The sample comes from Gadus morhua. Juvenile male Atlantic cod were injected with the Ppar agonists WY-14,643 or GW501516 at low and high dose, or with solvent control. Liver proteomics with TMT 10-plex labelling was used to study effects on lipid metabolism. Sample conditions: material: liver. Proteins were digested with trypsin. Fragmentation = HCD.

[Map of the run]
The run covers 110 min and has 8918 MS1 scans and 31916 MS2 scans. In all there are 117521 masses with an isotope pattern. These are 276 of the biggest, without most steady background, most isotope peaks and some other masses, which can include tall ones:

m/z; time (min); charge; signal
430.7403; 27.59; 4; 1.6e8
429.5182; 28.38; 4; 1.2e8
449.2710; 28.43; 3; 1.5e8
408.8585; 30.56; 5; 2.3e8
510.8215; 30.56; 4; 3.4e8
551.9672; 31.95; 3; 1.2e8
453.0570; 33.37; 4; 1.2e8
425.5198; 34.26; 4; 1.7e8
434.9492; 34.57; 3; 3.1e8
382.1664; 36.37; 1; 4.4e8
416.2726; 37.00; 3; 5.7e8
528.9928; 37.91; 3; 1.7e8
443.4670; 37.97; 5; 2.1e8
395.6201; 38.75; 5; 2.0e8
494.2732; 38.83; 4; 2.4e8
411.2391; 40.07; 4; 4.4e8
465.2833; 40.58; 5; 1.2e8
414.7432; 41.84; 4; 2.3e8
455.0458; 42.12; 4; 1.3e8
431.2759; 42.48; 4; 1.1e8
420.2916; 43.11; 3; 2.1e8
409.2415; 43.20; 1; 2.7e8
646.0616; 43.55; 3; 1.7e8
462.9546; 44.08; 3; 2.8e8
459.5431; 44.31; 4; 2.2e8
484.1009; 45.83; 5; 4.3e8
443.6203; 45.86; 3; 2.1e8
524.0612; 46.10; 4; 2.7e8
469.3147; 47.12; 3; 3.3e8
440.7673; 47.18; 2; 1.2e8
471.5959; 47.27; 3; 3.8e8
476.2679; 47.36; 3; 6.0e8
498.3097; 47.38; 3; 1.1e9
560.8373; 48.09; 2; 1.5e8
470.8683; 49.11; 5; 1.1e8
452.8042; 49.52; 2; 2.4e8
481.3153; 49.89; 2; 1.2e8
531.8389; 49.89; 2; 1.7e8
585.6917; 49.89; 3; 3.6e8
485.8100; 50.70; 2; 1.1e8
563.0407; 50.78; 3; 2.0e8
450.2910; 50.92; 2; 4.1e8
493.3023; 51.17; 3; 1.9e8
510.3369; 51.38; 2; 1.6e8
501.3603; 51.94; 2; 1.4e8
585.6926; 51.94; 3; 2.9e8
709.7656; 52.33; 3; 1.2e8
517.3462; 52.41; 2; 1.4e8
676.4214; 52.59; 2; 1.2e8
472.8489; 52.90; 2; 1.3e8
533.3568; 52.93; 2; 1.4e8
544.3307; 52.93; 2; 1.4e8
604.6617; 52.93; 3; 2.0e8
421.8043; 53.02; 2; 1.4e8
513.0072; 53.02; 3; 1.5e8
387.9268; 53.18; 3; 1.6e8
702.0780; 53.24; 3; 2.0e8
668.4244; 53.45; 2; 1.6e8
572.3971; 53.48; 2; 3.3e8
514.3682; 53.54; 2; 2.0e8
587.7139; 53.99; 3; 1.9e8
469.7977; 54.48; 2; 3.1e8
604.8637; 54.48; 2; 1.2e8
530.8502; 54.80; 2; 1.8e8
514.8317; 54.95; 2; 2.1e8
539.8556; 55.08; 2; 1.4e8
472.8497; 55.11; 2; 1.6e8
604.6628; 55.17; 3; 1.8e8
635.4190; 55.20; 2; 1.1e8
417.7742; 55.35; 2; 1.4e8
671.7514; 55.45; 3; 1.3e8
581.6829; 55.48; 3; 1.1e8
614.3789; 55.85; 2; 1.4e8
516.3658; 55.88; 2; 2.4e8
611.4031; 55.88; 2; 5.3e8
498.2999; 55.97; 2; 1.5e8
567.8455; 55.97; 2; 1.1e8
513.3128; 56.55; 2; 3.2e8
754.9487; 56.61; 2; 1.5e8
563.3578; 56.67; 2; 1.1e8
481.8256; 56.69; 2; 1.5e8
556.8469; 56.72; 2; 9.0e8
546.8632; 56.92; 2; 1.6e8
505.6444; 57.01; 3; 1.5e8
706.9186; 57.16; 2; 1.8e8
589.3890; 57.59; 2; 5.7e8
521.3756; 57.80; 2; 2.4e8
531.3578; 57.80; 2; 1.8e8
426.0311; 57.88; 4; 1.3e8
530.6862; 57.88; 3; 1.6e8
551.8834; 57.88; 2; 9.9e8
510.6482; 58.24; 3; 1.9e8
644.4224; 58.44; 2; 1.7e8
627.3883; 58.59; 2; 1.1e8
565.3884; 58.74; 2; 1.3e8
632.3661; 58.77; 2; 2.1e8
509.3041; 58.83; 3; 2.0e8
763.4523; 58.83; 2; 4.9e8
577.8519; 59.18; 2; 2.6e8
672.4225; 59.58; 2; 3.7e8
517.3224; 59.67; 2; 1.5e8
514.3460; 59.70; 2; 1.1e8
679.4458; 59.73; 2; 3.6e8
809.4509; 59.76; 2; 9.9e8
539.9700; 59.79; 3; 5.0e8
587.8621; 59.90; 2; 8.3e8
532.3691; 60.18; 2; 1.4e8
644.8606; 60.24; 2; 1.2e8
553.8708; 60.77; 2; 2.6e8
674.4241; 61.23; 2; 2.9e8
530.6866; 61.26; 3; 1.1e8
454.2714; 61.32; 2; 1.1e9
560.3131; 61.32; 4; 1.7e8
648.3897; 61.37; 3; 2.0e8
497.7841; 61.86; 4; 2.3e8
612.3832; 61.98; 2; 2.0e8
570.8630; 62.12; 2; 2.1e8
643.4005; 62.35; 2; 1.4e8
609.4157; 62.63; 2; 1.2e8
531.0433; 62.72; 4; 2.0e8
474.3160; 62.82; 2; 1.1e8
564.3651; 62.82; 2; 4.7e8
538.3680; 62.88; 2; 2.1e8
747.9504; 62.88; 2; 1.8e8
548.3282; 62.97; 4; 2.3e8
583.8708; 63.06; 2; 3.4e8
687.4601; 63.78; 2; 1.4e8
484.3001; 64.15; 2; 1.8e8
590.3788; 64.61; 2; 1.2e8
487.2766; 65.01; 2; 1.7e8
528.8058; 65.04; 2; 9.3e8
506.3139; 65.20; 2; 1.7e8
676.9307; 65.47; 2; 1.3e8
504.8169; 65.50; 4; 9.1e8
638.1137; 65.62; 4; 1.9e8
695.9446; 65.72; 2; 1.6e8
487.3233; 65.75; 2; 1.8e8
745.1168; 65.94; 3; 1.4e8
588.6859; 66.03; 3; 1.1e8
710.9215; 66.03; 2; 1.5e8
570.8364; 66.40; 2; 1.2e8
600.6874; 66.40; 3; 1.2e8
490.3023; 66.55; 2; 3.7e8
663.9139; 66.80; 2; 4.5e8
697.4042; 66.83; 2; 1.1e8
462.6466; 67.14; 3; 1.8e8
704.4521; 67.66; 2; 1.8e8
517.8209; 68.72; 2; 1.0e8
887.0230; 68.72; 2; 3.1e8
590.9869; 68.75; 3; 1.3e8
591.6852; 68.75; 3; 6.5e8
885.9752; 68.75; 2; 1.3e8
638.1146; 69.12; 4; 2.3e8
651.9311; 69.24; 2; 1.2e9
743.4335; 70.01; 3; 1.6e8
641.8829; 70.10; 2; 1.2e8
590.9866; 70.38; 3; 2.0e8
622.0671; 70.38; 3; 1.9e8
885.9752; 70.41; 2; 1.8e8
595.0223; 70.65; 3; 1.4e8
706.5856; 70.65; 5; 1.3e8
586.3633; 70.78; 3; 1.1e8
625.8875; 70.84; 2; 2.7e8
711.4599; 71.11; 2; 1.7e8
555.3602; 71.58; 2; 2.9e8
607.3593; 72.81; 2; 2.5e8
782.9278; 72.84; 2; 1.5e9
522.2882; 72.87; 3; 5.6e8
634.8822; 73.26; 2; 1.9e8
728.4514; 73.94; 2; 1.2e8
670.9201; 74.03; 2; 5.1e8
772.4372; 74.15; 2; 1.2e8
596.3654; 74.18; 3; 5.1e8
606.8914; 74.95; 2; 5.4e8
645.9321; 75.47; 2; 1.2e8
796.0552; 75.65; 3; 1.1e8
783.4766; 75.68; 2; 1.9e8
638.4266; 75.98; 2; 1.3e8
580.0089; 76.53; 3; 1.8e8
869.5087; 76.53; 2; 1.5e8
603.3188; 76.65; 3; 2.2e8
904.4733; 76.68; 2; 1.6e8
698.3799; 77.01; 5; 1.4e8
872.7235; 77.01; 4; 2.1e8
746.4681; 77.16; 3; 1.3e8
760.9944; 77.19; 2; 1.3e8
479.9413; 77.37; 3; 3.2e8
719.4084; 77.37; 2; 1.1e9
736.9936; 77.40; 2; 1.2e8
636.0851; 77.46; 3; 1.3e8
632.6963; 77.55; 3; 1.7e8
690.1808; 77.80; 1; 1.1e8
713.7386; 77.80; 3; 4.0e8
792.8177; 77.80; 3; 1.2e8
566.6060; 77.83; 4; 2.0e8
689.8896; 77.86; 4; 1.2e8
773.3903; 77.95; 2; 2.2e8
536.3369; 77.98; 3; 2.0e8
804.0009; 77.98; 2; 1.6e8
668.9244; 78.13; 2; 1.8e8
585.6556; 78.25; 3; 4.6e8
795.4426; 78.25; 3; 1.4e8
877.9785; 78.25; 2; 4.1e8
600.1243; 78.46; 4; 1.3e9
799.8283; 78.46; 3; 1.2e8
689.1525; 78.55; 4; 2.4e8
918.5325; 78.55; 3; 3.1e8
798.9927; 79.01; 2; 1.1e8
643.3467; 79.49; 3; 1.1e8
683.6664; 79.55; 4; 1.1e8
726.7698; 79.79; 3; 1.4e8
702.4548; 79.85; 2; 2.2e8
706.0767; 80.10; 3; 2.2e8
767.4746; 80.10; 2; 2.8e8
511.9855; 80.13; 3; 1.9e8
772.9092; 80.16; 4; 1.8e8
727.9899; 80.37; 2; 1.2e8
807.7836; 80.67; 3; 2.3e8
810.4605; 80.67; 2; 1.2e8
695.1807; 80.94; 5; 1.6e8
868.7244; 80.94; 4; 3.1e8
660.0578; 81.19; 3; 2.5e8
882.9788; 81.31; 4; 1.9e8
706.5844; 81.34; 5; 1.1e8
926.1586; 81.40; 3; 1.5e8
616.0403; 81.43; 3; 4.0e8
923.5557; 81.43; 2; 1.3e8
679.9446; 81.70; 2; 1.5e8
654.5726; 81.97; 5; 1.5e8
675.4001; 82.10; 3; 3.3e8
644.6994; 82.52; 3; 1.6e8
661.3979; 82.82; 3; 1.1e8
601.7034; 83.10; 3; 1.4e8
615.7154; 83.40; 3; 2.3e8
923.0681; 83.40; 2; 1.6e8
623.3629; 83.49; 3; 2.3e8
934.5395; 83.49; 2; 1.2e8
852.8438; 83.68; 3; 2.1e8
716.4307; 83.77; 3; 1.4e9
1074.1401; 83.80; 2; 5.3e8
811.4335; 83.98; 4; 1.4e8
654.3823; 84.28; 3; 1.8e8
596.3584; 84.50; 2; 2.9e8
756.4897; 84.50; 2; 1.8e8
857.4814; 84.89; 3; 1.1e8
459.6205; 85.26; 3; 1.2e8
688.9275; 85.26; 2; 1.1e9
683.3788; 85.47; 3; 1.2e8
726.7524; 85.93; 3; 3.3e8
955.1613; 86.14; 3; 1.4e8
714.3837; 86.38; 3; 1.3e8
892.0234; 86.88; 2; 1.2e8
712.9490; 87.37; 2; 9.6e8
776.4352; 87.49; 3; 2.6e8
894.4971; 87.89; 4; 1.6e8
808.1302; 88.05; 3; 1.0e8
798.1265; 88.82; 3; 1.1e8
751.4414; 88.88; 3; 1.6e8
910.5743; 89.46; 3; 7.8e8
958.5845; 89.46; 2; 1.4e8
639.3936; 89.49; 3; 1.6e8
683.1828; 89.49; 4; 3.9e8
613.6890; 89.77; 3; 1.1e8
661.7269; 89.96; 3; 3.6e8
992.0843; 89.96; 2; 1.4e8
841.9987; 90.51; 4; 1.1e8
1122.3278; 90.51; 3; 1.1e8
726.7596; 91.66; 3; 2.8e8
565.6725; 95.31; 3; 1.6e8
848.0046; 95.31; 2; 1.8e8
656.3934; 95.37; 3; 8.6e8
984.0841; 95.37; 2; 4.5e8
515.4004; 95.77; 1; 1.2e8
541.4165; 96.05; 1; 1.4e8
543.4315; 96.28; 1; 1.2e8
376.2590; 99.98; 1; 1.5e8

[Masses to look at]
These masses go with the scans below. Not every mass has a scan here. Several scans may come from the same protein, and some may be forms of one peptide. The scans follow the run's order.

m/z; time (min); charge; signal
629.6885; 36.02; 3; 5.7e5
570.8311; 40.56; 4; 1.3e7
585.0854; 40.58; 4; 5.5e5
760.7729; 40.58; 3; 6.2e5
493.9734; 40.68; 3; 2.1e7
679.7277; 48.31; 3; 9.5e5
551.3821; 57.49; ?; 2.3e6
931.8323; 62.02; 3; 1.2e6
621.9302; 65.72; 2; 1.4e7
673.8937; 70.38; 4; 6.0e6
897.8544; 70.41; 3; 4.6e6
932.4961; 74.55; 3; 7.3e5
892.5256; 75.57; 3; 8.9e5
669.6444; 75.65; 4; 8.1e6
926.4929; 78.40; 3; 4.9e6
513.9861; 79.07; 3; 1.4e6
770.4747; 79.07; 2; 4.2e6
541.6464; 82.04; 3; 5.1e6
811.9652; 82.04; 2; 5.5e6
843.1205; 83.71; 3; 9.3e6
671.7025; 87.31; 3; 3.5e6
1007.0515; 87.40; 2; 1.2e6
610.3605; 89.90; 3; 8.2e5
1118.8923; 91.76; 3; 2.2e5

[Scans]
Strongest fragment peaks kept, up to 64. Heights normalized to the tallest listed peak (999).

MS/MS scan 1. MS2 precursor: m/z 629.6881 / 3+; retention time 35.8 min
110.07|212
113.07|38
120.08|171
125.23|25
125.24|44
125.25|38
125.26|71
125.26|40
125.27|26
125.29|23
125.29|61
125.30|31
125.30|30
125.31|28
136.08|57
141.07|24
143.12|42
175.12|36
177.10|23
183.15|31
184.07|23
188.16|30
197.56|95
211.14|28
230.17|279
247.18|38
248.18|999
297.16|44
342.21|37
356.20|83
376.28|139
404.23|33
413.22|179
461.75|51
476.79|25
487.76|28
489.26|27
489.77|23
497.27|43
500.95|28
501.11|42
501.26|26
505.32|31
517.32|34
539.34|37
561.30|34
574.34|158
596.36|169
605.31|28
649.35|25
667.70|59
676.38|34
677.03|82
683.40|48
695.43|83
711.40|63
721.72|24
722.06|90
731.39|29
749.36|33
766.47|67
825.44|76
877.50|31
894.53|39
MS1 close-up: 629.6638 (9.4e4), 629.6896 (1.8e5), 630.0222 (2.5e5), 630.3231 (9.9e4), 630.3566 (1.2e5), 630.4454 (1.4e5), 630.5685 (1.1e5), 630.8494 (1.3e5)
Proposed peptide: [TMT6plex]-SSLGHNPAQAVGYK[TMT6plex] [99%]
From: Ketoreductase domain-containing protein (hsd17b4, A0A8C4Z5U8)
Peak labels:
376.28	y1
539.34	y2
596.36	y3
695.43	y4
766.47	y5
894.53	y6
404.23	b2
517.32	b3
574.34	b4
711.40	b5
356.20	b5++
825.44	b6
413.22	b6++
461.75	b7++
497.27	b8++
561.30	b9++
877.50	y6-NH3
683.40	a5
297.16	internal PAQ
110.07	H immonium
136.08	Y immonium
230.17	whole tag

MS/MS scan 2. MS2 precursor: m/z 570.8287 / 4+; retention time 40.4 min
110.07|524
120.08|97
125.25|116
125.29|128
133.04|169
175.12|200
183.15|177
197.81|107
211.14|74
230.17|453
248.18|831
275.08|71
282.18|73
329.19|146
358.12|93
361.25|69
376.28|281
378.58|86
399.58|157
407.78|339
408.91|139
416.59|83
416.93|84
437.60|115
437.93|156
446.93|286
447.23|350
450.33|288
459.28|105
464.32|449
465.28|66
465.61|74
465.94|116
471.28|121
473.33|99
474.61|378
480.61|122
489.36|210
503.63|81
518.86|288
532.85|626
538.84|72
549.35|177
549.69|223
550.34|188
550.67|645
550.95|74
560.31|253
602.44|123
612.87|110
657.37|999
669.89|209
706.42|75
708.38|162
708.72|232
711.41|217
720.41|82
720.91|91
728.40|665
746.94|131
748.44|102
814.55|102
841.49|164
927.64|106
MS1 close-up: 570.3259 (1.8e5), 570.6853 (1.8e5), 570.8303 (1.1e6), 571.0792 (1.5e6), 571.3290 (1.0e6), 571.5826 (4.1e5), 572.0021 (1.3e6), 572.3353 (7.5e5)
Proposed peptide: [TMT6plex]-K[TMT6plex]LNIHC[Carbamidomethyl]NTIAPIANSR [99%]
From: Ketoreductase domain-containing protein (hsd17b4, A0A8C4Z5U8)
Peak labels:
175.12	y1
447.23	y4
560.31	y5
657.37	y6
329.19	y6++
728.40	y7
841.49	y8
814.55	b3
407.78	b3++
927.64	b4
464.32	b4++
532.85	b5++
612.87	b6++
408.91	b6+++
669.89	b7++
446.93	b7+++
720.41	b8++
480.61	b8+++
711.41	b8-H2O++
183.15	internal PI-CO
211.14	internal PI
275.08	internal C[Carbamidomethyl]N
282.18	internal IAP
110.07	H immonium
133.04	C(cam) immonium
230.17	whole tag
720.91	b8++ isotope

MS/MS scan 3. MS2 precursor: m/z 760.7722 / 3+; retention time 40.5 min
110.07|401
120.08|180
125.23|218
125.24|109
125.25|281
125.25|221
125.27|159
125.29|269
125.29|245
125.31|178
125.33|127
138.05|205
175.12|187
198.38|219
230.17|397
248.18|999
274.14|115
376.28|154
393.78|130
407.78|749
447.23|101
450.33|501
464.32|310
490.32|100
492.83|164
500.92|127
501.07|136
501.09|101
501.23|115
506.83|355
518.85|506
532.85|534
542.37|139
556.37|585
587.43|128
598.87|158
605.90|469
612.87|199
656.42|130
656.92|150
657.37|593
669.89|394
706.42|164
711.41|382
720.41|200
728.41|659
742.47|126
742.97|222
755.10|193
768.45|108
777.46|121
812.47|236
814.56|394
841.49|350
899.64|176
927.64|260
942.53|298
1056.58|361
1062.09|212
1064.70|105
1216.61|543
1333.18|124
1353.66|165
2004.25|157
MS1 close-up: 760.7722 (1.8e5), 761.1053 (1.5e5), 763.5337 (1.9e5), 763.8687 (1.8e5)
The same neutral mass as scan 2, at another charge and at about the same time. The peaks in common include that scan's b6++, b7++, b8++, y1, y4, y6, y7 and y8.
Proposed peptide: [TMT6plex]-K[TMT6plex]LNIHC[Carbamidomethyl]NTIAPIANSR [99%]
From: Ketoreductase domain-containing protein (hsd17b4, A0A8C4Z5U8)
Peak labels:
175.12	y1
447.23	y4
657.37	y6
728.41	y7
841.49	y8
942.53	y9
1056.58	y10
1216.61	y11
1353.66	y12
587.43	b1
814.56	b3
407.78	b3++
927.64	b4
464.32	b4++
1064.70	b5
532.85	b5++
612.87	b6++
669.89	b7++
720.41	b8++
812.47	b10++
711.41	b8-H2O++
899.64	a4
755.10	precursor-NH3+++
110.07	H immonium
230.17	whole tag

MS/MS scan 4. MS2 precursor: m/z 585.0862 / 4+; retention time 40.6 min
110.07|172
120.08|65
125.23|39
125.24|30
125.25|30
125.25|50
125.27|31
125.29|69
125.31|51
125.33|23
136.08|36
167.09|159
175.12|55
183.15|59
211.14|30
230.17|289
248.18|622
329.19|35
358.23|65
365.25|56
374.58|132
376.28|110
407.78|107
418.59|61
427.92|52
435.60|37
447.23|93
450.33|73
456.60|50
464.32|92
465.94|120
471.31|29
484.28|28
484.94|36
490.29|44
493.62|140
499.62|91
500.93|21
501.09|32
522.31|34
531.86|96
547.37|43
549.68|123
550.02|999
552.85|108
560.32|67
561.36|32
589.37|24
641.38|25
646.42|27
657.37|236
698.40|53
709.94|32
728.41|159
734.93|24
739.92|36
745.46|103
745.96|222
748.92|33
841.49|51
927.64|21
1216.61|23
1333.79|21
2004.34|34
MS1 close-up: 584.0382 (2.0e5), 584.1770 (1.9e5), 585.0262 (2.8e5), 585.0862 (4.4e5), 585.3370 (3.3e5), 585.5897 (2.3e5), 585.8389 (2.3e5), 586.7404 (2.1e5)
Against scan 3, this peptide measures about 57.02 Da heavier. Shared peaks include that scan's b4, b4++, y1, y4, y6, y7, y8 and y11. Moved by the same mass, divided by the ion's charge: scan 3's b5++ to 561.36, b6++ to 641.38, b7++ to 698.40, b8++ to 748.92.
Proposed peptide: [TMT6plex]-K[TMT6plex]LNIH[Carbamidomethyl]C[Carbamidomethyl]NTIAPIANSR [90%]
From: Ketoreductase domain-containing protein (hsd17b4, A0A8C4Z5U8)
Peak labels:
175.12	y1
447.23	y4
560.32	y5
657.37	y6
329.19	y6++
728.41	y7
841.49	y8
1216.61	y11
407.78	b3++
927.64	b4
464.32	b4++
561.36	b5++
374.58	b5+++
641.38	b6++
427.92	b6+++
698.40	b7++
465.94	b7+++
748.92	b8++
499.62	b8+++
552.85	b5-NH3++
739.92	b8-H2O++
110.07	H immonium
230.17	whole tag

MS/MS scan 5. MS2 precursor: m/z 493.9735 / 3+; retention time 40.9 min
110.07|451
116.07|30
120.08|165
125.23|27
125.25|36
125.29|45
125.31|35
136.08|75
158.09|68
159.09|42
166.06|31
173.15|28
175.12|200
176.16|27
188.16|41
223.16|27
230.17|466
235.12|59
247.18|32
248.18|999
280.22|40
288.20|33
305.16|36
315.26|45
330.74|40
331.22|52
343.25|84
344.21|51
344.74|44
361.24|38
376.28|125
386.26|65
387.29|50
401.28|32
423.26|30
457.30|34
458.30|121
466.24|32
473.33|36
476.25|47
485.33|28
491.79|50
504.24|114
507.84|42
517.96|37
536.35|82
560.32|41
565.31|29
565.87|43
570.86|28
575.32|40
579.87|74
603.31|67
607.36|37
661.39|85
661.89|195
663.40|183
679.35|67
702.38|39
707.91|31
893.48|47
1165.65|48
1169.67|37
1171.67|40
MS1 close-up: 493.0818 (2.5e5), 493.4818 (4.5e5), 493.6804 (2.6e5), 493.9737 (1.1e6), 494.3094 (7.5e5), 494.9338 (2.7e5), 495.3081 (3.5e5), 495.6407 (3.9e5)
Proposed peptide: [TMT6plex]-K[TMT6plex]TINVGSFR [99%]
From: DUF3456 domain-containing protein (A0A8C5AUS9)
Peak labels:
175.12	y1
466.24	y4
565.31	y5
679.35	y6
893.48	y8
344.74	b2++
401.28	b3++
458.30	b4++
507.84	b5++
536.35	b6++
579.87	b7++
158.09	y1-NH3
305.16	y2-NH3
570.86	b7-H2O++
120.08	F immonium
230.17	whole tag

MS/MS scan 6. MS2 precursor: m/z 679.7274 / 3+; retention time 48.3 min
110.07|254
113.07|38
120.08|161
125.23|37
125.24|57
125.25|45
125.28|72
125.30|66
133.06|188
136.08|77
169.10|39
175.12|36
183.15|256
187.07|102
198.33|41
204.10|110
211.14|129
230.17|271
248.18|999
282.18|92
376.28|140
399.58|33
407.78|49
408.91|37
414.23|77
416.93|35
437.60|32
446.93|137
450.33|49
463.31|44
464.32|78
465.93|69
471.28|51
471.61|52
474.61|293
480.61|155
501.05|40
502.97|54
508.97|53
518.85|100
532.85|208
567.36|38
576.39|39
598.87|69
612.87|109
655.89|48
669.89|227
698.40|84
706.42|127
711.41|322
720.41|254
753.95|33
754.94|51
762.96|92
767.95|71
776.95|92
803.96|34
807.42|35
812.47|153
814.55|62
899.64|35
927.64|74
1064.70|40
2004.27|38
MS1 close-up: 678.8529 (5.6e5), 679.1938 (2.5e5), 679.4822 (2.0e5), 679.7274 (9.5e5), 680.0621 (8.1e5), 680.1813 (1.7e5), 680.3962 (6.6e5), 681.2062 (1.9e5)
Against scan 2, this peptide measures about 243.13 Da lighter. Recurring here: scan 2's b3, b3++, b4, b4++, b5++, b6++, b7++ and b8++. Shifted by that mass: that scan's y6 to 414.23 (y4 here).
Proposed peptide: [TMT6plex]-K[TMT6plex]LNIHC[Carbamidomethyl]NTIAPIAN [99%]
From: Ketoreductase domain-containing protein (hsd17b4, A0A8C4Z5U8)
Peak labels:
133.06	y1
204.10	y2
414.23	y4
814.55	b3
407.78	b3++
927.64	b4
464.32	b4++
1064.70	b5
532.85	b5++
612.87	b6++
669.89	b7++
720.41	b8++
776.95	b9++
812.47	b10++
187.07	y2-NH3
711.41	b8-H2O++
767.95	b9-H2O++
803.96	b10-NH3++
899.64	a4
282.18	internal IAP
110.07	H immonium
230.17	whole tag

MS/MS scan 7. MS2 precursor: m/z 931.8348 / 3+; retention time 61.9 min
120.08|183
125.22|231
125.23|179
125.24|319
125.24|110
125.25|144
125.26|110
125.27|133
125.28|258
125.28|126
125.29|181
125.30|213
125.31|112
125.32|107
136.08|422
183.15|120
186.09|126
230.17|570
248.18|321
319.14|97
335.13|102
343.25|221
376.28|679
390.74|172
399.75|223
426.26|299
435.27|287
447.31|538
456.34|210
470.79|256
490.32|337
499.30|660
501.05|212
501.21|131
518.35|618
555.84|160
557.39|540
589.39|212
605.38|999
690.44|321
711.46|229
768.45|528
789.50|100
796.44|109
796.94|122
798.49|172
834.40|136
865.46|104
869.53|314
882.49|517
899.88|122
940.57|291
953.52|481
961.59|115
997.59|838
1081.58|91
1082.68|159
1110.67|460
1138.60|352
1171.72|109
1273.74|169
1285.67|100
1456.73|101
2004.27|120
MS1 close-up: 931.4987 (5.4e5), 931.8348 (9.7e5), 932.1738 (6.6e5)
Proposed peptide: [TMT6plex]-IIM[Oxidation]TASAAGLYGNFGQANYSAAK[TMT6plex] [90%]
From: Ketoreductase domain-containing protein (hsd17b4, A0A8C4Z5U8)
Peak labels:
376.28	y1
447.31	y2
518.35	y3
605.38	y4
768.45	y5
882.49	y6
953.52	y7
1081.58	y8
1138.60	y9
1285.67	y10
1456.73	y12
343.25	b1
456.34	b2
865.46	y6-NH3
711.46	b5-CH4SO
798.49	b6-CH4SO
869.53	b7-CH4SO
940.57	b8-CH4SO
997.59	b9-CH4SO
1110.67	b10-CH4SO
1273.74	b11-CH4SO
319.14	internal GNF
335.13	internal YGN
120.08	F immonium
136.08	Y immonium
230.17	whole tag

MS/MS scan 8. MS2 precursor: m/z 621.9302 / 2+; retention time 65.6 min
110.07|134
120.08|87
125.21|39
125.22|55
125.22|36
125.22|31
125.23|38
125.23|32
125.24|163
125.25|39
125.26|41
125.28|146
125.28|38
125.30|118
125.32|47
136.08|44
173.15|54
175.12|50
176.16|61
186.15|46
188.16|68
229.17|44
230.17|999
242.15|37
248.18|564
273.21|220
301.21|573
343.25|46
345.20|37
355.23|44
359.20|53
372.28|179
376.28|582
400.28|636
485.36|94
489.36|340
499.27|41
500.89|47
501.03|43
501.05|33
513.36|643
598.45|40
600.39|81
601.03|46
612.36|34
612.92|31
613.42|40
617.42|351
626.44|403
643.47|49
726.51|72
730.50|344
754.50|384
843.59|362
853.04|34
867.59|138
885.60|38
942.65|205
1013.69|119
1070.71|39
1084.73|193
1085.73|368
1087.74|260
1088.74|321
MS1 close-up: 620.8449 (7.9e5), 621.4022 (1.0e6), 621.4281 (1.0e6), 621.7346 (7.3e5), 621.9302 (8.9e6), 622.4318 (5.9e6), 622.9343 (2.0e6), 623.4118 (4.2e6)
Proposed peptide: [TMT6plex]-AVLLQLK[TMT6plex] [85%]; alternatively [TMT6plex]-AVILQIK[TMT6plex] [10%]
These differ only by I and L, which have the same mass.
From: Thimet oligopeptidase 1 (thop1, A0A8C5BHZ1)
Peak labels (best match):
376.28	y1
489.36	y2
617.42	y3
730.50	y4
843.59	y5
942.65	y6
301.21	b1
400.28	b2
513.36	b3
626.44	b4
754.50	b5
867.59	b6
600.39	y3-NH3
273.21	a1
372.28	a2
485.36	a3
598.45	a4
726.51	a5
612.92	precursor-H2O++
613.42	precursor-NH3++
242.15	internal LQ
355.23	internal LLQ
230.17	whole tag

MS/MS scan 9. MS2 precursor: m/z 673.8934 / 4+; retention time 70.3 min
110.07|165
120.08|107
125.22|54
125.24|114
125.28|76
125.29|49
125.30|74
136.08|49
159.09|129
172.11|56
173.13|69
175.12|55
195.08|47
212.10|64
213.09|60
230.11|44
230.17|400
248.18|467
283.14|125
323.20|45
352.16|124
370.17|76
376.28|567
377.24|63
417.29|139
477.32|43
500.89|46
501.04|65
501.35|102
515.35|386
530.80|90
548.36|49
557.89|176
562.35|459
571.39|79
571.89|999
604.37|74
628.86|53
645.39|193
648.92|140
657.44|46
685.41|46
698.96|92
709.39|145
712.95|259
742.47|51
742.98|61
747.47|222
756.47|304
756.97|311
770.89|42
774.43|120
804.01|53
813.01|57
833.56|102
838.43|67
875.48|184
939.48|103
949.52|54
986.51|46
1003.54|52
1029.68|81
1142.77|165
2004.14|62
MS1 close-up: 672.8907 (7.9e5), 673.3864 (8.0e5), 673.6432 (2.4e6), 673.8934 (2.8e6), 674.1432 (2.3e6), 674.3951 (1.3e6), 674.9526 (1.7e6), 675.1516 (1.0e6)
Proposed peptide: [TMT6plex]-FVK[TMT6plex]PVLPGQSLQTEM[Oxidation]WK[TMT6plex] picked at isotope +1 [99%]
From: Ketoreductase domain-containing protein (hsd17b4, A0A8C4Z5U8)
Peak labels:
376.28	y1
562.35	y2
709.39	y3
838.43	y4
939.48	y5
377.24	b1
833.56	b3
417.29	b3++
1029.68	b5
515.35	b5++
1142.77	b6
571.89	b6++
648.92	b8++
712.95	b9++
756.47	b10++
813.01	b11++
645.39	y3-CH4SO
774.43	y4-CH4SO
875.48	y5-CH4SO
1003.54	y6-CH4SO
747.47	b10-H2O++
804.01	b11-H2O++
212.10	internal QT-H2O
230.11	internal QT
283.14	internal PGQ
370.17	internal PGQS
120.08	F immonium
159.09	W immonium
230.17	whole tag
756.97	b10++ isotope

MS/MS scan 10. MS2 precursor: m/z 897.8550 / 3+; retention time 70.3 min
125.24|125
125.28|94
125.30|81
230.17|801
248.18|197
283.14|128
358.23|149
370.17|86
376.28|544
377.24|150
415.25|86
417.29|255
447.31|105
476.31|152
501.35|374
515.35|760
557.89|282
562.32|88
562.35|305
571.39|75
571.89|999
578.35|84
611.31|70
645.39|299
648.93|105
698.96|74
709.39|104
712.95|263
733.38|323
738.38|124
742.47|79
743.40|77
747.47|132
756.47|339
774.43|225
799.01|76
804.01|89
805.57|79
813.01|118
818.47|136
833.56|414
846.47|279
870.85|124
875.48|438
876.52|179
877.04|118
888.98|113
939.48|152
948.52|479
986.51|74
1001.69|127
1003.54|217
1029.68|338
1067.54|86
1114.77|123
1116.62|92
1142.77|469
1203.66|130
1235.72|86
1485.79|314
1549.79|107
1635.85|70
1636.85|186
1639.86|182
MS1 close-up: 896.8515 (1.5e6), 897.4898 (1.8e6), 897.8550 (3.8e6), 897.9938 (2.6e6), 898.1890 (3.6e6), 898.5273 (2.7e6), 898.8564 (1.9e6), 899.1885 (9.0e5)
Proposed peptide: [TMT6plex]-FVK[TMT6plex]PVLPGQSLQTEM[Oxidation]WK[TMT6plex] [99%]
From: Ketoreductase domain-containing protein (hsd17b4, A0A8C4Z5U8)
Peak labels:
376.28	y1
562.35	y2
709.39	y3
939.48	y5
1067.54	y6
1549.79	y11
377.24	b1
476.31	b2
833.56	b3
417.29	b3++
1029.68	b5
515.35	b5++
1142.77	b6
571.89	b6++
648.93	b8++
712.95	b9++
756.47	b10++
813.01	b11++
877.04	b12++
645.39	y3-CH4SO
774.43	y4-CH4SO
875.48	y5-CH4SO
1003.54	y6-CH4SO
1116.62	y7-CH4SO
1203.66	y8-CH4SO
1485.79	y11-CH4SO
747.47	b10-H2O++
804.01	b11-H2O++
805.57	a3
1001.69	a5
1114.77	a6
876.52	precursor-CH4SO+++
283.14	internal PGQ
370.17	internal PGQS
611.31	internal PGQSLQ
230.17	whole tag
Probably mixed in: [TMT6plex]-QGFGNLPIC[Carbamidomethyl]MAK[TMT6plex], 2+, precursor 897.49. Ions: b2 415.25, y2 447.31, b3 562.32, y3 578.35, b5 733.38, y4 738.38, b6 846.47, y6 948.52

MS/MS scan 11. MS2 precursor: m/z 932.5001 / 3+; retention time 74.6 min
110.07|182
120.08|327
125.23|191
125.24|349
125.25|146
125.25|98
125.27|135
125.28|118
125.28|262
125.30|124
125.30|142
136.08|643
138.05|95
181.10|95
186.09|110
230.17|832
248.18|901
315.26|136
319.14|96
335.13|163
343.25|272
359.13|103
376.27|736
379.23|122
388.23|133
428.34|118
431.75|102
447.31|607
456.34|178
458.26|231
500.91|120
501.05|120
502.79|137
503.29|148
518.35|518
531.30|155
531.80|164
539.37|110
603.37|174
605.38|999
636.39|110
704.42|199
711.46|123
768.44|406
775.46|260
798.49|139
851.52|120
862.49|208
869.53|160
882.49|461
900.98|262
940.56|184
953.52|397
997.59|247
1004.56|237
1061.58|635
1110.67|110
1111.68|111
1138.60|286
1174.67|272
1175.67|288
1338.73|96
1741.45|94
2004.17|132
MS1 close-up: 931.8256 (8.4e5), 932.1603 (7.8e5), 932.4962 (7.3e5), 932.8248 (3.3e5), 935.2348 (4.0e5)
Proposed peptide: [TMT6plex]-IIM[Oxidation]TASAAGLYGNFGQANYSAAK[TMT6plex] picked at isotope +2 [95%]
From: Ketoreductase domain-containing protein (hsd17b4, A0A8C4Z5U8)
Peak labels:
376.27	y1
447.31	y2
518.35	y3
605.38	y4
768.44	y5
882.49	y6
953.52	y7
1138.60	y9
343.25	b1
456.34	b2
603.37	b3
704.42	b4
775.46	b5
862.49	b6
1004.56	b8
1061.58	b9
1174.67	b10
539.37	b3-CH4SO
711.46	b5-CH4SO
798.49	b6-CH4SO
869.53	b7-CH4SO
940.56	b8-CH4SO
997.59	b9-CH4SO
1110.67	b10-CH4SO
315.26	a1
428.34	a2
186.09	internal GQ
319.14	internal GNF
335.13	internal YGN
120.08	F immonium
136.08	Y immonium
230.17	whole tag
1111.68	b10-CH4SO isotope
1175.67	b10 isotope

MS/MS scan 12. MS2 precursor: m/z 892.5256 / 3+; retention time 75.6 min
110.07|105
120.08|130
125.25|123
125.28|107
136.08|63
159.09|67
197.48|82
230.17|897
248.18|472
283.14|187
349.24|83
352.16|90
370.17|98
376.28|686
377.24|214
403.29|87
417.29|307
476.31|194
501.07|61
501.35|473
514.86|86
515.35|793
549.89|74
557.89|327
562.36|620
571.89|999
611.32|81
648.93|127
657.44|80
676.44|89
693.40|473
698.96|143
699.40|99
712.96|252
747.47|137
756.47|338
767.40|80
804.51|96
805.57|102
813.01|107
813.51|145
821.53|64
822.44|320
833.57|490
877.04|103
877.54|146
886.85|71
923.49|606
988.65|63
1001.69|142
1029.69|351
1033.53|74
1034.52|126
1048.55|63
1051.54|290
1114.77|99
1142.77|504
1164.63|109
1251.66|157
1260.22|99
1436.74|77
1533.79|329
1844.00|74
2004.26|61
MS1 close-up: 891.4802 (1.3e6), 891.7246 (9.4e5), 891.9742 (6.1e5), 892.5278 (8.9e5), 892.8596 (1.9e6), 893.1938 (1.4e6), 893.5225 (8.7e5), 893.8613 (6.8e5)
Relative to scan 10, this peptide measures about 15.99 Da lighter. The peaks in common include scan 10's b6++, b8++, b9++, b10++, b11++, b12++, y1 and y2. Shifted by that mass: that scan's y3 to 693.40, y5 to 923.49, y6 to 1051.54, y11 to 1533.79.
Proposed peptide: [TMT6plex]-FVK[TMT6plex]PVLPGQSLQTEMWK[TMT6plex] [99%]
From: Ketoreductase domain-containing protein (hsd17b4, A0A8C4Z5U8)
Peak labels:
376.28	y1
562.36	y2
693.40	y3
822.44	y4
923.49	y5
1051.54	y6
1164.63	y7
1251.66	y8
1436.74	y10
1533.79	y11
767.40	y11++
377.24	b1
476.31	b2
833.57	b3
417.29	b3++
1029.69	b5
515.35	b5++
1142.77	b6
571.89	b6++
648.93	b8++
712.96	b9++
756.47	b10++
813.01	b11++
877.04	b12++
1033.53	y6-H2O
1034.52	y6-NH3
747.47	b10-H2O++
349.24	a1
805.57	a3
1001.69	a5
1114.77	a6
886.85	precursor-NH3+++
283.14	internal PGQ
370.17	internal PGQS
611.32	internal PGQSLQ
120.08	F immonium
159.09	W immonium
230.17	whole tag
813.51	b11++ isotope
877.54	b12++ isotope

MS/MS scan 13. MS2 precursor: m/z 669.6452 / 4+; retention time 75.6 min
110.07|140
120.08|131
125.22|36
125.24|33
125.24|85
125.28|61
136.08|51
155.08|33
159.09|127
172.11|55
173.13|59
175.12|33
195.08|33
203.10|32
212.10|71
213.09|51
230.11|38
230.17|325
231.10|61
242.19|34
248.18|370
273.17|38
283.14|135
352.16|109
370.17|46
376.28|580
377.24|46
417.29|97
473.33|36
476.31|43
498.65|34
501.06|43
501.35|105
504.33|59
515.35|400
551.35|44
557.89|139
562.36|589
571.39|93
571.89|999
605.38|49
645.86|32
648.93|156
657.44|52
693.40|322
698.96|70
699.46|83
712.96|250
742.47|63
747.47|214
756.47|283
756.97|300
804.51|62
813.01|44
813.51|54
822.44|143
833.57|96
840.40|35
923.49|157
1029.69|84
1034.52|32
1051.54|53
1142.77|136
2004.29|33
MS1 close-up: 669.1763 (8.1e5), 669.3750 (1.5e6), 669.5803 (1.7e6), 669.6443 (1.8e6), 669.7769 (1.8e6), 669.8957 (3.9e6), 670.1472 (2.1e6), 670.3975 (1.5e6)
The same neutral mass as scan 12, at another charge and at about the same time. Shared peaks include that scan's b10++, b11++, y1, y2, y3, y4, y5 and y6.
Proposed peptide: [TMT6plex]-FVK[TMT6plex]PVLPGQSLQTEMWK[TMT6plex] [99%]
From: Ketoreductase domain-containing protein (hsd17b4, A0A8C4Z5U8)
Peak labels:
376.28	y1
562.36	y2
693.40	y3
822.44	y4
923.49	y5
1051.54	y6
377.24	b1
476.31	b2
833.57	b3
417.29	b3++
1029.69	b5
515.35	b5++
1142.77	b6
571.89	b6++
648.93	b8++
712.96	b9++
756.47	b10++
813.01	b11++
273.17	y2-NH3++
1034.52	y6-NH3
747.47	b10-H2O++
155.08	internal PG
203.10	internal TE-CO
212.10	internal QT-H2O
213.09	internal TE-H2O
230.11	internal QT
231.10	internal TE
283.14	internal PGQ
370.17	internal PGQS
120.08	F immonium
159.09	W immonium
230.17	whole tag
756.97	b10++ isotope
813.51	b11++ isotope

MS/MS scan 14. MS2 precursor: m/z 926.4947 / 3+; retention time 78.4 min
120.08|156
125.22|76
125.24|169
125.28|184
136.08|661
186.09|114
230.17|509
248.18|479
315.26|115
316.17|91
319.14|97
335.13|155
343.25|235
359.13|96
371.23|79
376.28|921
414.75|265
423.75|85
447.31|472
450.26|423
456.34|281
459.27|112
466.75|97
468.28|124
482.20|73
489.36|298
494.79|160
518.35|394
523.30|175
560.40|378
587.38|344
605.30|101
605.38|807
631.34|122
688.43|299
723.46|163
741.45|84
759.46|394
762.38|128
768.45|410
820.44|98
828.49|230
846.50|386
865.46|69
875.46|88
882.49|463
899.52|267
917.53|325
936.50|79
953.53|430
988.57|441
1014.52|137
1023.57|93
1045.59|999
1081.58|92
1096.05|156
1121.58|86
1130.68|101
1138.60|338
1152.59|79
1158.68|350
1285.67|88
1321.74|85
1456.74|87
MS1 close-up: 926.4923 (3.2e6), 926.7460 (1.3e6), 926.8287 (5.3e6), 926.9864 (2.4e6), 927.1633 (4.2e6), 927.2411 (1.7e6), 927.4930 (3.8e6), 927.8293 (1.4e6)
Compared with scan 7, this peptide measures about 16.02 Da lighter. The peaks in common include that scan's y4, y5, y6, y7, y8, y9, y10 and y12.
Proposed peptide: [TMT6plex]-IIMTASAAGLYGNFGQANYSAAK[TMT6plex] [99%]
From: Ketoreductase domain-containing protein (hsd17b4, A0A8C4Z5U8)
Peak labels:
376.28	y1
447.31	y2
518.35	y3
605.38	y4
768.45	y5
882.49	y6
953.53	y7
1081.58	y8
1138.60	y9
1285.67	y10
1456.74	y12
1096.05	y20++
343.25	b1
456.34	b2
587.38	b3
688.43	b4
759.46	b5
846.50	b6
917.53	b7
988.57	b8
1045.59	b9
1158.68	b10
1321.74	b11
865.46	y6-NH3
936.50	y7-NH3
1121.58	y9-NH3
741.45	b5-H2O
828.49	b6-H2O
899.52	b7-H2O
315.26	a1
1130.68	a10
186.09	internal GQ
319.14	internal GNF
335.13	internal YGN
482.20	internal YGNF
120.08	F immonium
136.08	Y immonium
230.17	whole tag

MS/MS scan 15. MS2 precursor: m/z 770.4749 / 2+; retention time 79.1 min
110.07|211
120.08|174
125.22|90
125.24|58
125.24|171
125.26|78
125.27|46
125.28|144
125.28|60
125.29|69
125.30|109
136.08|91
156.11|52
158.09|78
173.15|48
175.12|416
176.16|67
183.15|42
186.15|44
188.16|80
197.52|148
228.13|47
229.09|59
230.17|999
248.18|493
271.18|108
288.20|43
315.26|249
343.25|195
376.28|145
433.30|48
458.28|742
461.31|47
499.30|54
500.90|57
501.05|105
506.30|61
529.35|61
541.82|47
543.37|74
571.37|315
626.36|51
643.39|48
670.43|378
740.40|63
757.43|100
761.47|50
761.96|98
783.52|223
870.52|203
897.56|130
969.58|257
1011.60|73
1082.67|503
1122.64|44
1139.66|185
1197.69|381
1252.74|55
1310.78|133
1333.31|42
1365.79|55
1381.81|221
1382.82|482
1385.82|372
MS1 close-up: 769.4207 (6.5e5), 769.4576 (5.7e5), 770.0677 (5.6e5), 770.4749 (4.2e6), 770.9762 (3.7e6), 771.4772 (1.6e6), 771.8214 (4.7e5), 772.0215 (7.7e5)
Proposed peptide: [TMT6plex]-IDIVINNAGILR [99%]
From: Ketoreductase domain-containing protein (hsd17b4, A0A8C4Z5U8)
Peak labels:
175.12	y1
288.20	y2
529.35	y5
643.39	y6
757.43	y7
870.52	y8
969.58	y9
1082.67	y10
1197.69	y11
343.25	b1
458.28	b2
571.37	b3
670.43	b4
783.52	b5
897.56	b6
1011.60	b7
1139.66	b9
1252.74	b10
158.09	y1-NH3
271.18	y2-NH3
626.36	y6-NH3
740.40	y7-NH3
1122.64	b9-NH3
315.26	a1
543.37	a3
761.47	precursor-H2O++
761.96	precursor-NH3++
228.13	internal IN
229.09	internal NN
230.17	whole tag

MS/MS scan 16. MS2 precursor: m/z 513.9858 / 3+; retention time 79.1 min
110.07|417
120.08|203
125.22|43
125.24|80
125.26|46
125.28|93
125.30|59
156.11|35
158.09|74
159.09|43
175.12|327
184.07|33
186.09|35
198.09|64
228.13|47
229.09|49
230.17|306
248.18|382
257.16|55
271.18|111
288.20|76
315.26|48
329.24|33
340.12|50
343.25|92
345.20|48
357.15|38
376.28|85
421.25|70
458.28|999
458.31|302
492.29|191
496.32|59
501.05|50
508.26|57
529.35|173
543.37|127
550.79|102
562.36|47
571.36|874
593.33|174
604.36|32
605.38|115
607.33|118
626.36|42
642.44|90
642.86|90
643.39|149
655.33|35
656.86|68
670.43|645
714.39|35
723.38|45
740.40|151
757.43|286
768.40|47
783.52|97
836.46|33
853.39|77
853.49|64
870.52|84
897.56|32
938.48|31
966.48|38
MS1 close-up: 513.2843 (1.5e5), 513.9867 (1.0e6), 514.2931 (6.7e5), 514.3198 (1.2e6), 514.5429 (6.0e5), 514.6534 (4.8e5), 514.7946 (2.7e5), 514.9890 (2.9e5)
Same neutral mass as scan 15, at another charge and at about the same time. Recurring here: scan 15's b5, b6, y1, y2, y5, y6, y7 and y8.
Proposed peptide: [TMT6plex]-IDIVINNAGILR [99%]
From: Ketoreductase domain-containing protein (hsd17b4, A0A8C4Z5U8)
Peak labels:
175.12	y1
288.20	y2
458.31	y4
529.35	y5
643.39	y6
757.43	y7
870.52	y8
343.25	b1
458.28	b2
571.36	b3
670.43	b4
783.52	b5
897.56	b6
158.09	y1-NH3
271.18	y2-NH3
626.36	y6-NH3
740.40	y7-NH3
853.49	y8-NH3
315.26	a1
543.37	a3
642.44	a4
186.09	internal NA
228.13	internal IN
229.09	internal NN
357.15	internal NNAG
230.17	whole tag

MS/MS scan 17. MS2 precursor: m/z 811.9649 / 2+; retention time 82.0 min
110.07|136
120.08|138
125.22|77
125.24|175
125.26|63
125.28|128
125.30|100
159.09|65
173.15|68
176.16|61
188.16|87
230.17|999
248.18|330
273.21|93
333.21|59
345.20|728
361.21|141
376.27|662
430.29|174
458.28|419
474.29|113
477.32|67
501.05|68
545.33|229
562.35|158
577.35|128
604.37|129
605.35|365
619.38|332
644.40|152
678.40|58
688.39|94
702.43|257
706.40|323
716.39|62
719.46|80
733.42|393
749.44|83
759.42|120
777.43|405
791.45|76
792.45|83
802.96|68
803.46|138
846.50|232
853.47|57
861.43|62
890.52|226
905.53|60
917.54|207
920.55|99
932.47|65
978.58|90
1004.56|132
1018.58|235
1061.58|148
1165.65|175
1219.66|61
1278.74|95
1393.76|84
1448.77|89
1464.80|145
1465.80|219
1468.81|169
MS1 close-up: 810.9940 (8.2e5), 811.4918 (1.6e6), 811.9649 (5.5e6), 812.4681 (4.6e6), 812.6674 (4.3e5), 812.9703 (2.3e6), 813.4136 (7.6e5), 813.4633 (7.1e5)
Proposed peptide: [TMT6plex]-DLFTALNGWK[TMT6plex] [90%]
From: Grancalcin (GCA, A0A8C4ZW58)
Peak labels:
376.27	y1
562.35	y2
619.38	y3
733.42	y4
846.50	y5
917.54	y6
1018.58	y7
1165.65	y8
1278.74	y9
345.20	b1
458.28	b2
605.35	b3
706.40	b4
777.43	b5
890.52	b6
1004.56	b7
1061.58	b8
545.33	y2-NH3
716.39	y4-NH3
688.39	b4-H2O
759.42	b5-H2O
430.29	a2
577.35	a3
678.40	a4
749.44	a5
802.96	precursor-H2O++
803.46	precursor-NH3++
120.08	F immonium
159.09	W immonium
230.17	whole tag

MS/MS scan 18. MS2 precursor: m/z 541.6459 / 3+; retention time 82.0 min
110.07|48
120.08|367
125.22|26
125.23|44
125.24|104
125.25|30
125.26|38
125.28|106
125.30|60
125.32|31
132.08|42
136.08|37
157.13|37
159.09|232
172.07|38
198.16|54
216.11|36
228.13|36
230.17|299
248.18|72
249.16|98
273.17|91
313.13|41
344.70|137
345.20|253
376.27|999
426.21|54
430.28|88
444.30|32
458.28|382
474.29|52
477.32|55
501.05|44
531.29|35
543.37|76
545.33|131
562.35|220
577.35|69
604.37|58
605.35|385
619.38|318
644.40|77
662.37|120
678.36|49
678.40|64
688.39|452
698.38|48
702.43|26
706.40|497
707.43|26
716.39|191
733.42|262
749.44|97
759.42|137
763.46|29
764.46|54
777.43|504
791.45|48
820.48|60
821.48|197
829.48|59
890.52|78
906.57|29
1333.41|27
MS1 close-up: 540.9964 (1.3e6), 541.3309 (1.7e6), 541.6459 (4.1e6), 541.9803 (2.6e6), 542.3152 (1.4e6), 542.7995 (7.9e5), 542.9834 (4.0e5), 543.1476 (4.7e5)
The same neutral mass as scan 17, in a different charge state and at about the same time. Shared peaks include scan 17's b3, b4, b5, b6, y1, y2, y3 and y4.
Proposed peptide: [TMT6plex]-DLFTALNGWK[TMT6plex] [99%]
From: Grancalcin (GCA, A0A8C4ZW58)
Peak labels:
376.27	y1
562.35	y2
619.38	y3
733.42	y4
345.20	b1
458.28	b2
605.35	b3
706.40	b4
777.43	b5
890.52	b6
545.33	y2-NH3
273.17	y2-NH3++
716.39	y4-NH3
829.48	y5-NH3
688.39	b4-H2O
759.42	b5-H2O
430.28	a2
577.35	a3
678.40	a4
749.44	a5
172.07	internal NG
228.13	internal LN
120.08	F immonium
159.09	W immonium
230.17	whole tag

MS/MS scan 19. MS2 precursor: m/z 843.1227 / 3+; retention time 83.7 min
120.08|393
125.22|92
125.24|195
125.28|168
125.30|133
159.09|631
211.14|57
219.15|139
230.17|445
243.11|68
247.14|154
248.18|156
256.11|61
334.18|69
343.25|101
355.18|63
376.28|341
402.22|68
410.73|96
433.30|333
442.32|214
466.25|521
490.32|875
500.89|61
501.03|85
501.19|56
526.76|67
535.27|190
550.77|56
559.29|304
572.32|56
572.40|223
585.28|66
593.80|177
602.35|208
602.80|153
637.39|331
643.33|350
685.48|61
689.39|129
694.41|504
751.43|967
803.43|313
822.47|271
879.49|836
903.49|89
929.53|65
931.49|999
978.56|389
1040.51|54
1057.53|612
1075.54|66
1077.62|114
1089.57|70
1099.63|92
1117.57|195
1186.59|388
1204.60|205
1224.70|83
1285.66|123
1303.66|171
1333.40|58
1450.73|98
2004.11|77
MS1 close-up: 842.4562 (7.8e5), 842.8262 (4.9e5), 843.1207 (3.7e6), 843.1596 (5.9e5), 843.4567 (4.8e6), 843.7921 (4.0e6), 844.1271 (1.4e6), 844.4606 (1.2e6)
Proposed peptide: [TMT6plex]-LVC[Carbamidomethyl]SNQWSVFVVGAGGFGGK[TMT6plex] [99%]
From: Ketoreductase domain-containing protein (hsd17b4, A0A8C4Z5U8)
Peak labels:
376.28	y1
433.30	y2
490.32	y3
637.39	y4
694.41	y5
751.43	y6
822.47	y7
879.49	y8
978.56	y9
1077.62	y10
1224.70	y11
343.25	b1
442.32	b2
602.35	b3
689.39	b4
803.43	b5
931.49	b6
1117.57	b7
1204.60	b8
1303.66	b9
1450.73	b10
1186.59	b8-H2O
1285.66	b9-H2O
903.49	a6
1089.57	a7
219.15	internal VF-CO
243.11	internal NQ
247.14	internal VF
334.18	internal SVF
120.08	F immonium
159.09	W immonium
230.17	whole tag

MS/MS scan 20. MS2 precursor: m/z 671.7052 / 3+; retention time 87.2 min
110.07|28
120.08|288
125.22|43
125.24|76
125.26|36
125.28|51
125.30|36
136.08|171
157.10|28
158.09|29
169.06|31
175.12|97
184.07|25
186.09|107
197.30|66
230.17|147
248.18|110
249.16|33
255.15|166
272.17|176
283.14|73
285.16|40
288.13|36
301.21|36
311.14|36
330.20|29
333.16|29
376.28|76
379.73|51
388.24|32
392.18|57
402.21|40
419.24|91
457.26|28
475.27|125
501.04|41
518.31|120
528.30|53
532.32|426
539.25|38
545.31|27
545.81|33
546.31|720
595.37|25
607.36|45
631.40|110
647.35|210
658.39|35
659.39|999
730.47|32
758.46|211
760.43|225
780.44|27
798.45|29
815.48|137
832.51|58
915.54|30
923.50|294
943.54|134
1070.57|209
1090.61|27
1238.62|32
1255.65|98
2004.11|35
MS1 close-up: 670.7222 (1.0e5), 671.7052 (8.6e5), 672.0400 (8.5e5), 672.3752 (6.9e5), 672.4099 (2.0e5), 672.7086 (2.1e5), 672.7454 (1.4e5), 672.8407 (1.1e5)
Proposed peptide: [TMT6plex]-ASSALVGQFYLDLFPR [99%]
From: Thimet oligopeptidase 1 (thop1, A0A8C5BHZ1)
Peak labels:
175.12	y1
272.17	y2
419.24	y3
532.32	y4
647.35	y5
760.43	y6
923.50	y7
1070.57	y8
1255.65	y10
301.21	b1
388.24	b2
475.27	b3
546.31	b4
659.39	b5
758.46	b6
815.48	b7
943.54	b8
1090.61	b9
158.09	y1-NH3
255.15	y2-NH3
402.21	y3-NH3
1238.62	y10-NH3
457.26	b3-H2O
528.30	b4-H2O
518.31	a4
631.40	a5
730.47	a6
915.54	a8
157.10	internal VG
186.09	internal GQ
283.14	internal FY-CO
285.16	internal VGQ
311.14	internal FY
333.16	internal GQF
392.18	internal YLD
539.25	internal FYLD
120.08	F immonium
136.08	Y immonium
230.17	whole tag

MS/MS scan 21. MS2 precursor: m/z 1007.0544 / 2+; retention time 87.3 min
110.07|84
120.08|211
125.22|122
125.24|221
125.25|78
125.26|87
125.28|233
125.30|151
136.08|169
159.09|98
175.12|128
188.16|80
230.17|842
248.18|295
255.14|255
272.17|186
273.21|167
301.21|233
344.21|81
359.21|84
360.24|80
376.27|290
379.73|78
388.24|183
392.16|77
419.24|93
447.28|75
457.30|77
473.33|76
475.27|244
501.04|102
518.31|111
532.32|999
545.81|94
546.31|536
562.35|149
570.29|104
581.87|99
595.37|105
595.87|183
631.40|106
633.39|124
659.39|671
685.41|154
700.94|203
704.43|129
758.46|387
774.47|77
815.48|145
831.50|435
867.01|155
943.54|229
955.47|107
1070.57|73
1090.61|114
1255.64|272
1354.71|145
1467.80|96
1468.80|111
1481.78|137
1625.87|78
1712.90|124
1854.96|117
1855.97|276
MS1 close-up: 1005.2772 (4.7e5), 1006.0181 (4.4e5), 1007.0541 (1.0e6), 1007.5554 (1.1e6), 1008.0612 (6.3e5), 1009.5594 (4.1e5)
The same neutral mass as scan 20, in a different charge state and at about the same time. Recurring here: that scan's b8, b9, y1, y2, y3, y4, y8 and y10.
Proposed peptide: [TMT6plex]-ASSALVGQFYLDLFPR [99%]
From: Thimet oligopeptidase 1 (thop1, A0A8C5BHZ1)
Peak labels:
175.12	y1
272.17	y2
419.24	y3
532.32	y4
1070.57	y8
1255.64	y10
1354.71	y11
1467.80	y12
1625.87	y14
1712.90	y15
301.21	b1
388.24	b2
475.27	b3
546.31	b4
659.39	b5
758.46	b6
815.48	b7
943.54	b8
1090.61	b9
1481.78	b12
255.14	y2-NH3
273.21	a1
360.24	a2
447.28	a3
518.31	a4
631.40	a5
120.08	F immonium
136.08	Y immonium
230.17	whole tag
1468.80	y12 isotope

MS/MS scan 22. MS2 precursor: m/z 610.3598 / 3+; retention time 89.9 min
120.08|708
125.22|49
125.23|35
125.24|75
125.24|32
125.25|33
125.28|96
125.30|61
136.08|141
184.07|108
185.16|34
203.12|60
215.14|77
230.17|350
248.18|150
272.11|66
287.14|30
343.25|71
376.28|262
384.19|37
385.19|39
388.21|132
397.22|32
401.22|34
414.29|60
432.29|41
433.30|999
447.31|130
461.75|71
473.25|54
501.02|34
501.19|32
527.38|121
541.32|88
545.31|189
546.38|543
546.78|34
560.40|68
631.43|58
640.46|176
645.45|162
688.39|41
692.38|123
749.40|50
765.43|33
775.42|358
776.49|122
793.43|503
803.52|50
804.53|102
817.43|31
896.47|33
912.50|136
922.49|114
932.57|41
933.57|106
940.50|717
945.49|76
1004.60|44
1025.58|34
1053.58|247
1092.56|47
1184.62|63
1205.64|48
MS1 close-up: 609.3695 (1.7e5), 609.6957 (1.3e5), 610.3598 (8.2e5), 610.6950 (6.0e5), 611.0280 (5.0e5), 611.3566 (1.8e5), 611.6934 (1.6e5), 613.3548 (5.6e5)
Proposed peptide: [TMT6plex]-LSDFTFIMVLGK[TMT6plex] [99%]
From: Protein kinase C (A0A8C5B3M2)
Peak labels:
376.28	y1
433.30	y2
546.38	y3
645.45	y4
776.49	y5
343.25	b1
545.31	b3
692.38	b4
793.43	b5
940.50	b6
1053.58	b7
1184.62	b8
775.42	b5-H2O
922.49	b6-H2O
765.43	a5
912.50	a6
1025.58	a7
401.22	internal MVLG
120.08	F immonium
230.17	whole tag

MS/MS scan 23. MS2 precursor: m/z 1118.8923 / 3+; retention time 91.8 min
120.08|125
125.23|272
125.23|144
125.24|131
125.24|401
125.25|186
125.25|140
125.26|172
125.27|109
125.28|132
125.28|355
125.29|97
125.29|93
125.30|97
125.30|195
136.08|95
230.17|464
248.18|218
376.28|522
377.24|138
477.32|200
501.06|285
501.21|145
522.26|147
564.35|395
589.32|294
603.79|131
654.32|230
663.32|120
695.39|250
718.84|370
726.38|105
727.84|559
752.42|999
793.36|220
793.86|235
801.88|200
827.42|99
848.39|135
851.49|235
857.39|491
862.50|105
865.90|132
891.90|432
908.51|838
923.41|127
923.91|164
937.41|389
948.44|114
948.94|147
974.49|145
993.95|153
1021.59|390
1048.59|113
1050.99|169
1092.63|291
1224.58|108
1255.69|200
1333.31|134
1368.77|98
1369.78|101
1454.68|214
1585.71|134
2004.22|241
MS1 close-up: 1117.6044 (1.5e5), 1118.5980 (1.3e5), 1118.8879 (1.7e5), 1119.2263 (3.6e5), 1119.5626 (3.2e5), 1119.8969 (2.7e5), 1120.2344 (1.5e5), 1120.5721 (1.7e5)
Proposed peptide: [TMT6plex]-FPDHTFSYTEMQC[Carbamidomethyl]ILYALGVGMSTK[TMT6plex] [99%]
From: Ketoreductase domain-containing protein (hsd17b4, A0A8C4Z5U8)
Peak labels:
376.28	y1
477.32	y2
564.35	y3
695.39	y4
752.42	y5
851.49	y6
908.51	y7
1021.59	y8
1092.63	y9
1255.69	y10
1368.77	y11
377.24	b1
589.32	b3
726.38	b4
827.42	b5
974.49	b6
1224.58	b8
663.32	b9++
1454.68	b10
727.84	b10++
1585.71	b11
793.36	b11++
857.39	b12++
937.41	b13++
993.95	b14++
522.26	b7-H2O++
603.79	b8-H2O++
654.32	b9-H2O++
718.84	b10-H2O++
848.39	b12-H2O++
501.21	internal DHTF
120.08	F immonium
136.08	Y immonium
230.17	whole tag
793.86	b11++ isotope
1369.78	y11 isotope

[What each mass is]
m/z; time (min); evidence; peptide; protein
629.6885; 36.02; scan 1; [TMT6plex]-SSLGHNPAQAVGYK[TMT6plex]; hsd17b4
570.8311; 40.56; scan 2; [TMT6plex]-K[TMT6plex]LNIHC[Carbamidomethyl]NTIAPIANSR; hsd17b4
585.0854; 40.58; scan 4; [TMT6plex]-K[TMT6plex]LNIH[Carbamidomethyl]C[Carbamidomethyl]NTIAPIANSR; hsd17b4
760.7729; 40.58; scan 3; [TMT6plex]-K[TMT6plex]LNIHC[Carbamidomethyl]NTIAPIANSR; hsd17b4
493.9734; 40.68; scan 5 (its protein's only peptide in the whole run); [TMT6plex]-K[TMT6plex]TINVGSFR; DUF3456 domain-containing protein (A0A8C5AUS9) (rests on one peptide)
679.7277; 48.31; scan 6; [TMT6plex]-K[TMT6plex]LNIHC[Carbamidomethyl]NTIAPIAN; hsd17b4
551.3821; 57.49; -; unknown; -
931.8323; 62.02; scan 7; [TMT6plex]-IIM[Oxidation]TASAAGLYGNFGQANYSAAK[TMT6plex]; hsd17b4
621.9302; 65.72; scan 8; [TMT6plex]-AVLLQLK[TMT6plex]; thop1
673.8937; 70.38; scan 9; [TMT6plex]-FVK[TMT6plex]PVLPGQSLQTEM[Oxidation]WK[TMT6plex] picked at isotope +1; hsd17b4
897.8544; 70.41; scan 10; [TMT6plex]-FVK[TMT6plex]PVLPGQSLQTEM[Oxidation]WK[TMT6plex]; hsd17b4
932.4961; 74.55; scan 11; [TMT6plex]-IIM[Oxidation]TASAAGLYGNFGQANYSAAK[TMT6plex] picked at isotope +2; hsd17b4
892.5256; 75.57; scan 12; [TMT6plex]-FVK[TMT6plex]PVLPGQSLQTEMWK[TMT6plex]; hsd17b4
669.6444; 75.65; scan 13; [TMT6plex]-FVK[TMT6plex]PVLPGQSLQTEMWK[TMT6plex]; hsd17b4
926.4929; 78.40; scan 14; [TMT6plex]-IIMTASAAGLYGNFGQANYSAAK[TMT6plex]; hsd17b4
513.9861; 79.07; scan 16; [TMT6plex]-IDIVINNAGILR; hsd17b4
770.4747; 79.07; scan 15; [TMT6plex]-IDIVINNAGILR; hsd17b4
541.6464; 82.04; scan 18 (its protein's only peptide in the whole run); [TMT6plex]-DLFTALNGWK[TMT6plex]; GCA (rests on one peptide)
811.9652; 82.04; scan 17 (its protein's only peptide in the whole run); [TMT6plex]-DLFTALNGWK[TMT6plex]; GCA (rests on one peptide)
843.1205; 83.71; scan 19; [TMT6plex]-LVC[Carbamidomethyl]SNQWSVFVVGAGGFGGK[TMT6plex]; hsd17b4
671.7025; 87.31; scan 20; [TMT6plex]-ASSALVGQFYLDLFPR; thop1
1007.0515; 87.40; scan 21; [TMT6plex]-ASSALVGQFYLDLFPR; thop1
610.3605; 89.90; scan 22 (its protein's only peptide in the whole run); [TMT6plex]-LSDFTFIMVLGK[TMT6plex]; Protein kinase C (A0A8C5B3M2) (rests on one peptide)
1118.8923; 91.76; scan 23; [TMT6plex]-FPDHTFSYTEMQC[Carbamidomethyl]ILYALGVGMSTK[TMT6plex]; hsd17b4

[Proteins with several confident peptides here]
- Scans 1, 2, 3, 4, 6, 7, 9, 10, 11, 12, 13, 14, 15, 16, 19 and 23: 8 peptides of Ketoreductase domain-containing protein (hsd17b4, A0A8C4Z5U8). These scans cover residues 93-104, 146-168, 184-199, 314-352, 449-468 and 559-575 of its 732 residues.
- Scans 8, 20 and 21: 2 peptides of Thimet oligopeptidase 1 (thop1, A0A8C5BHZ1). These scans cover residues 379-385 and 471-486 of its 752 residues.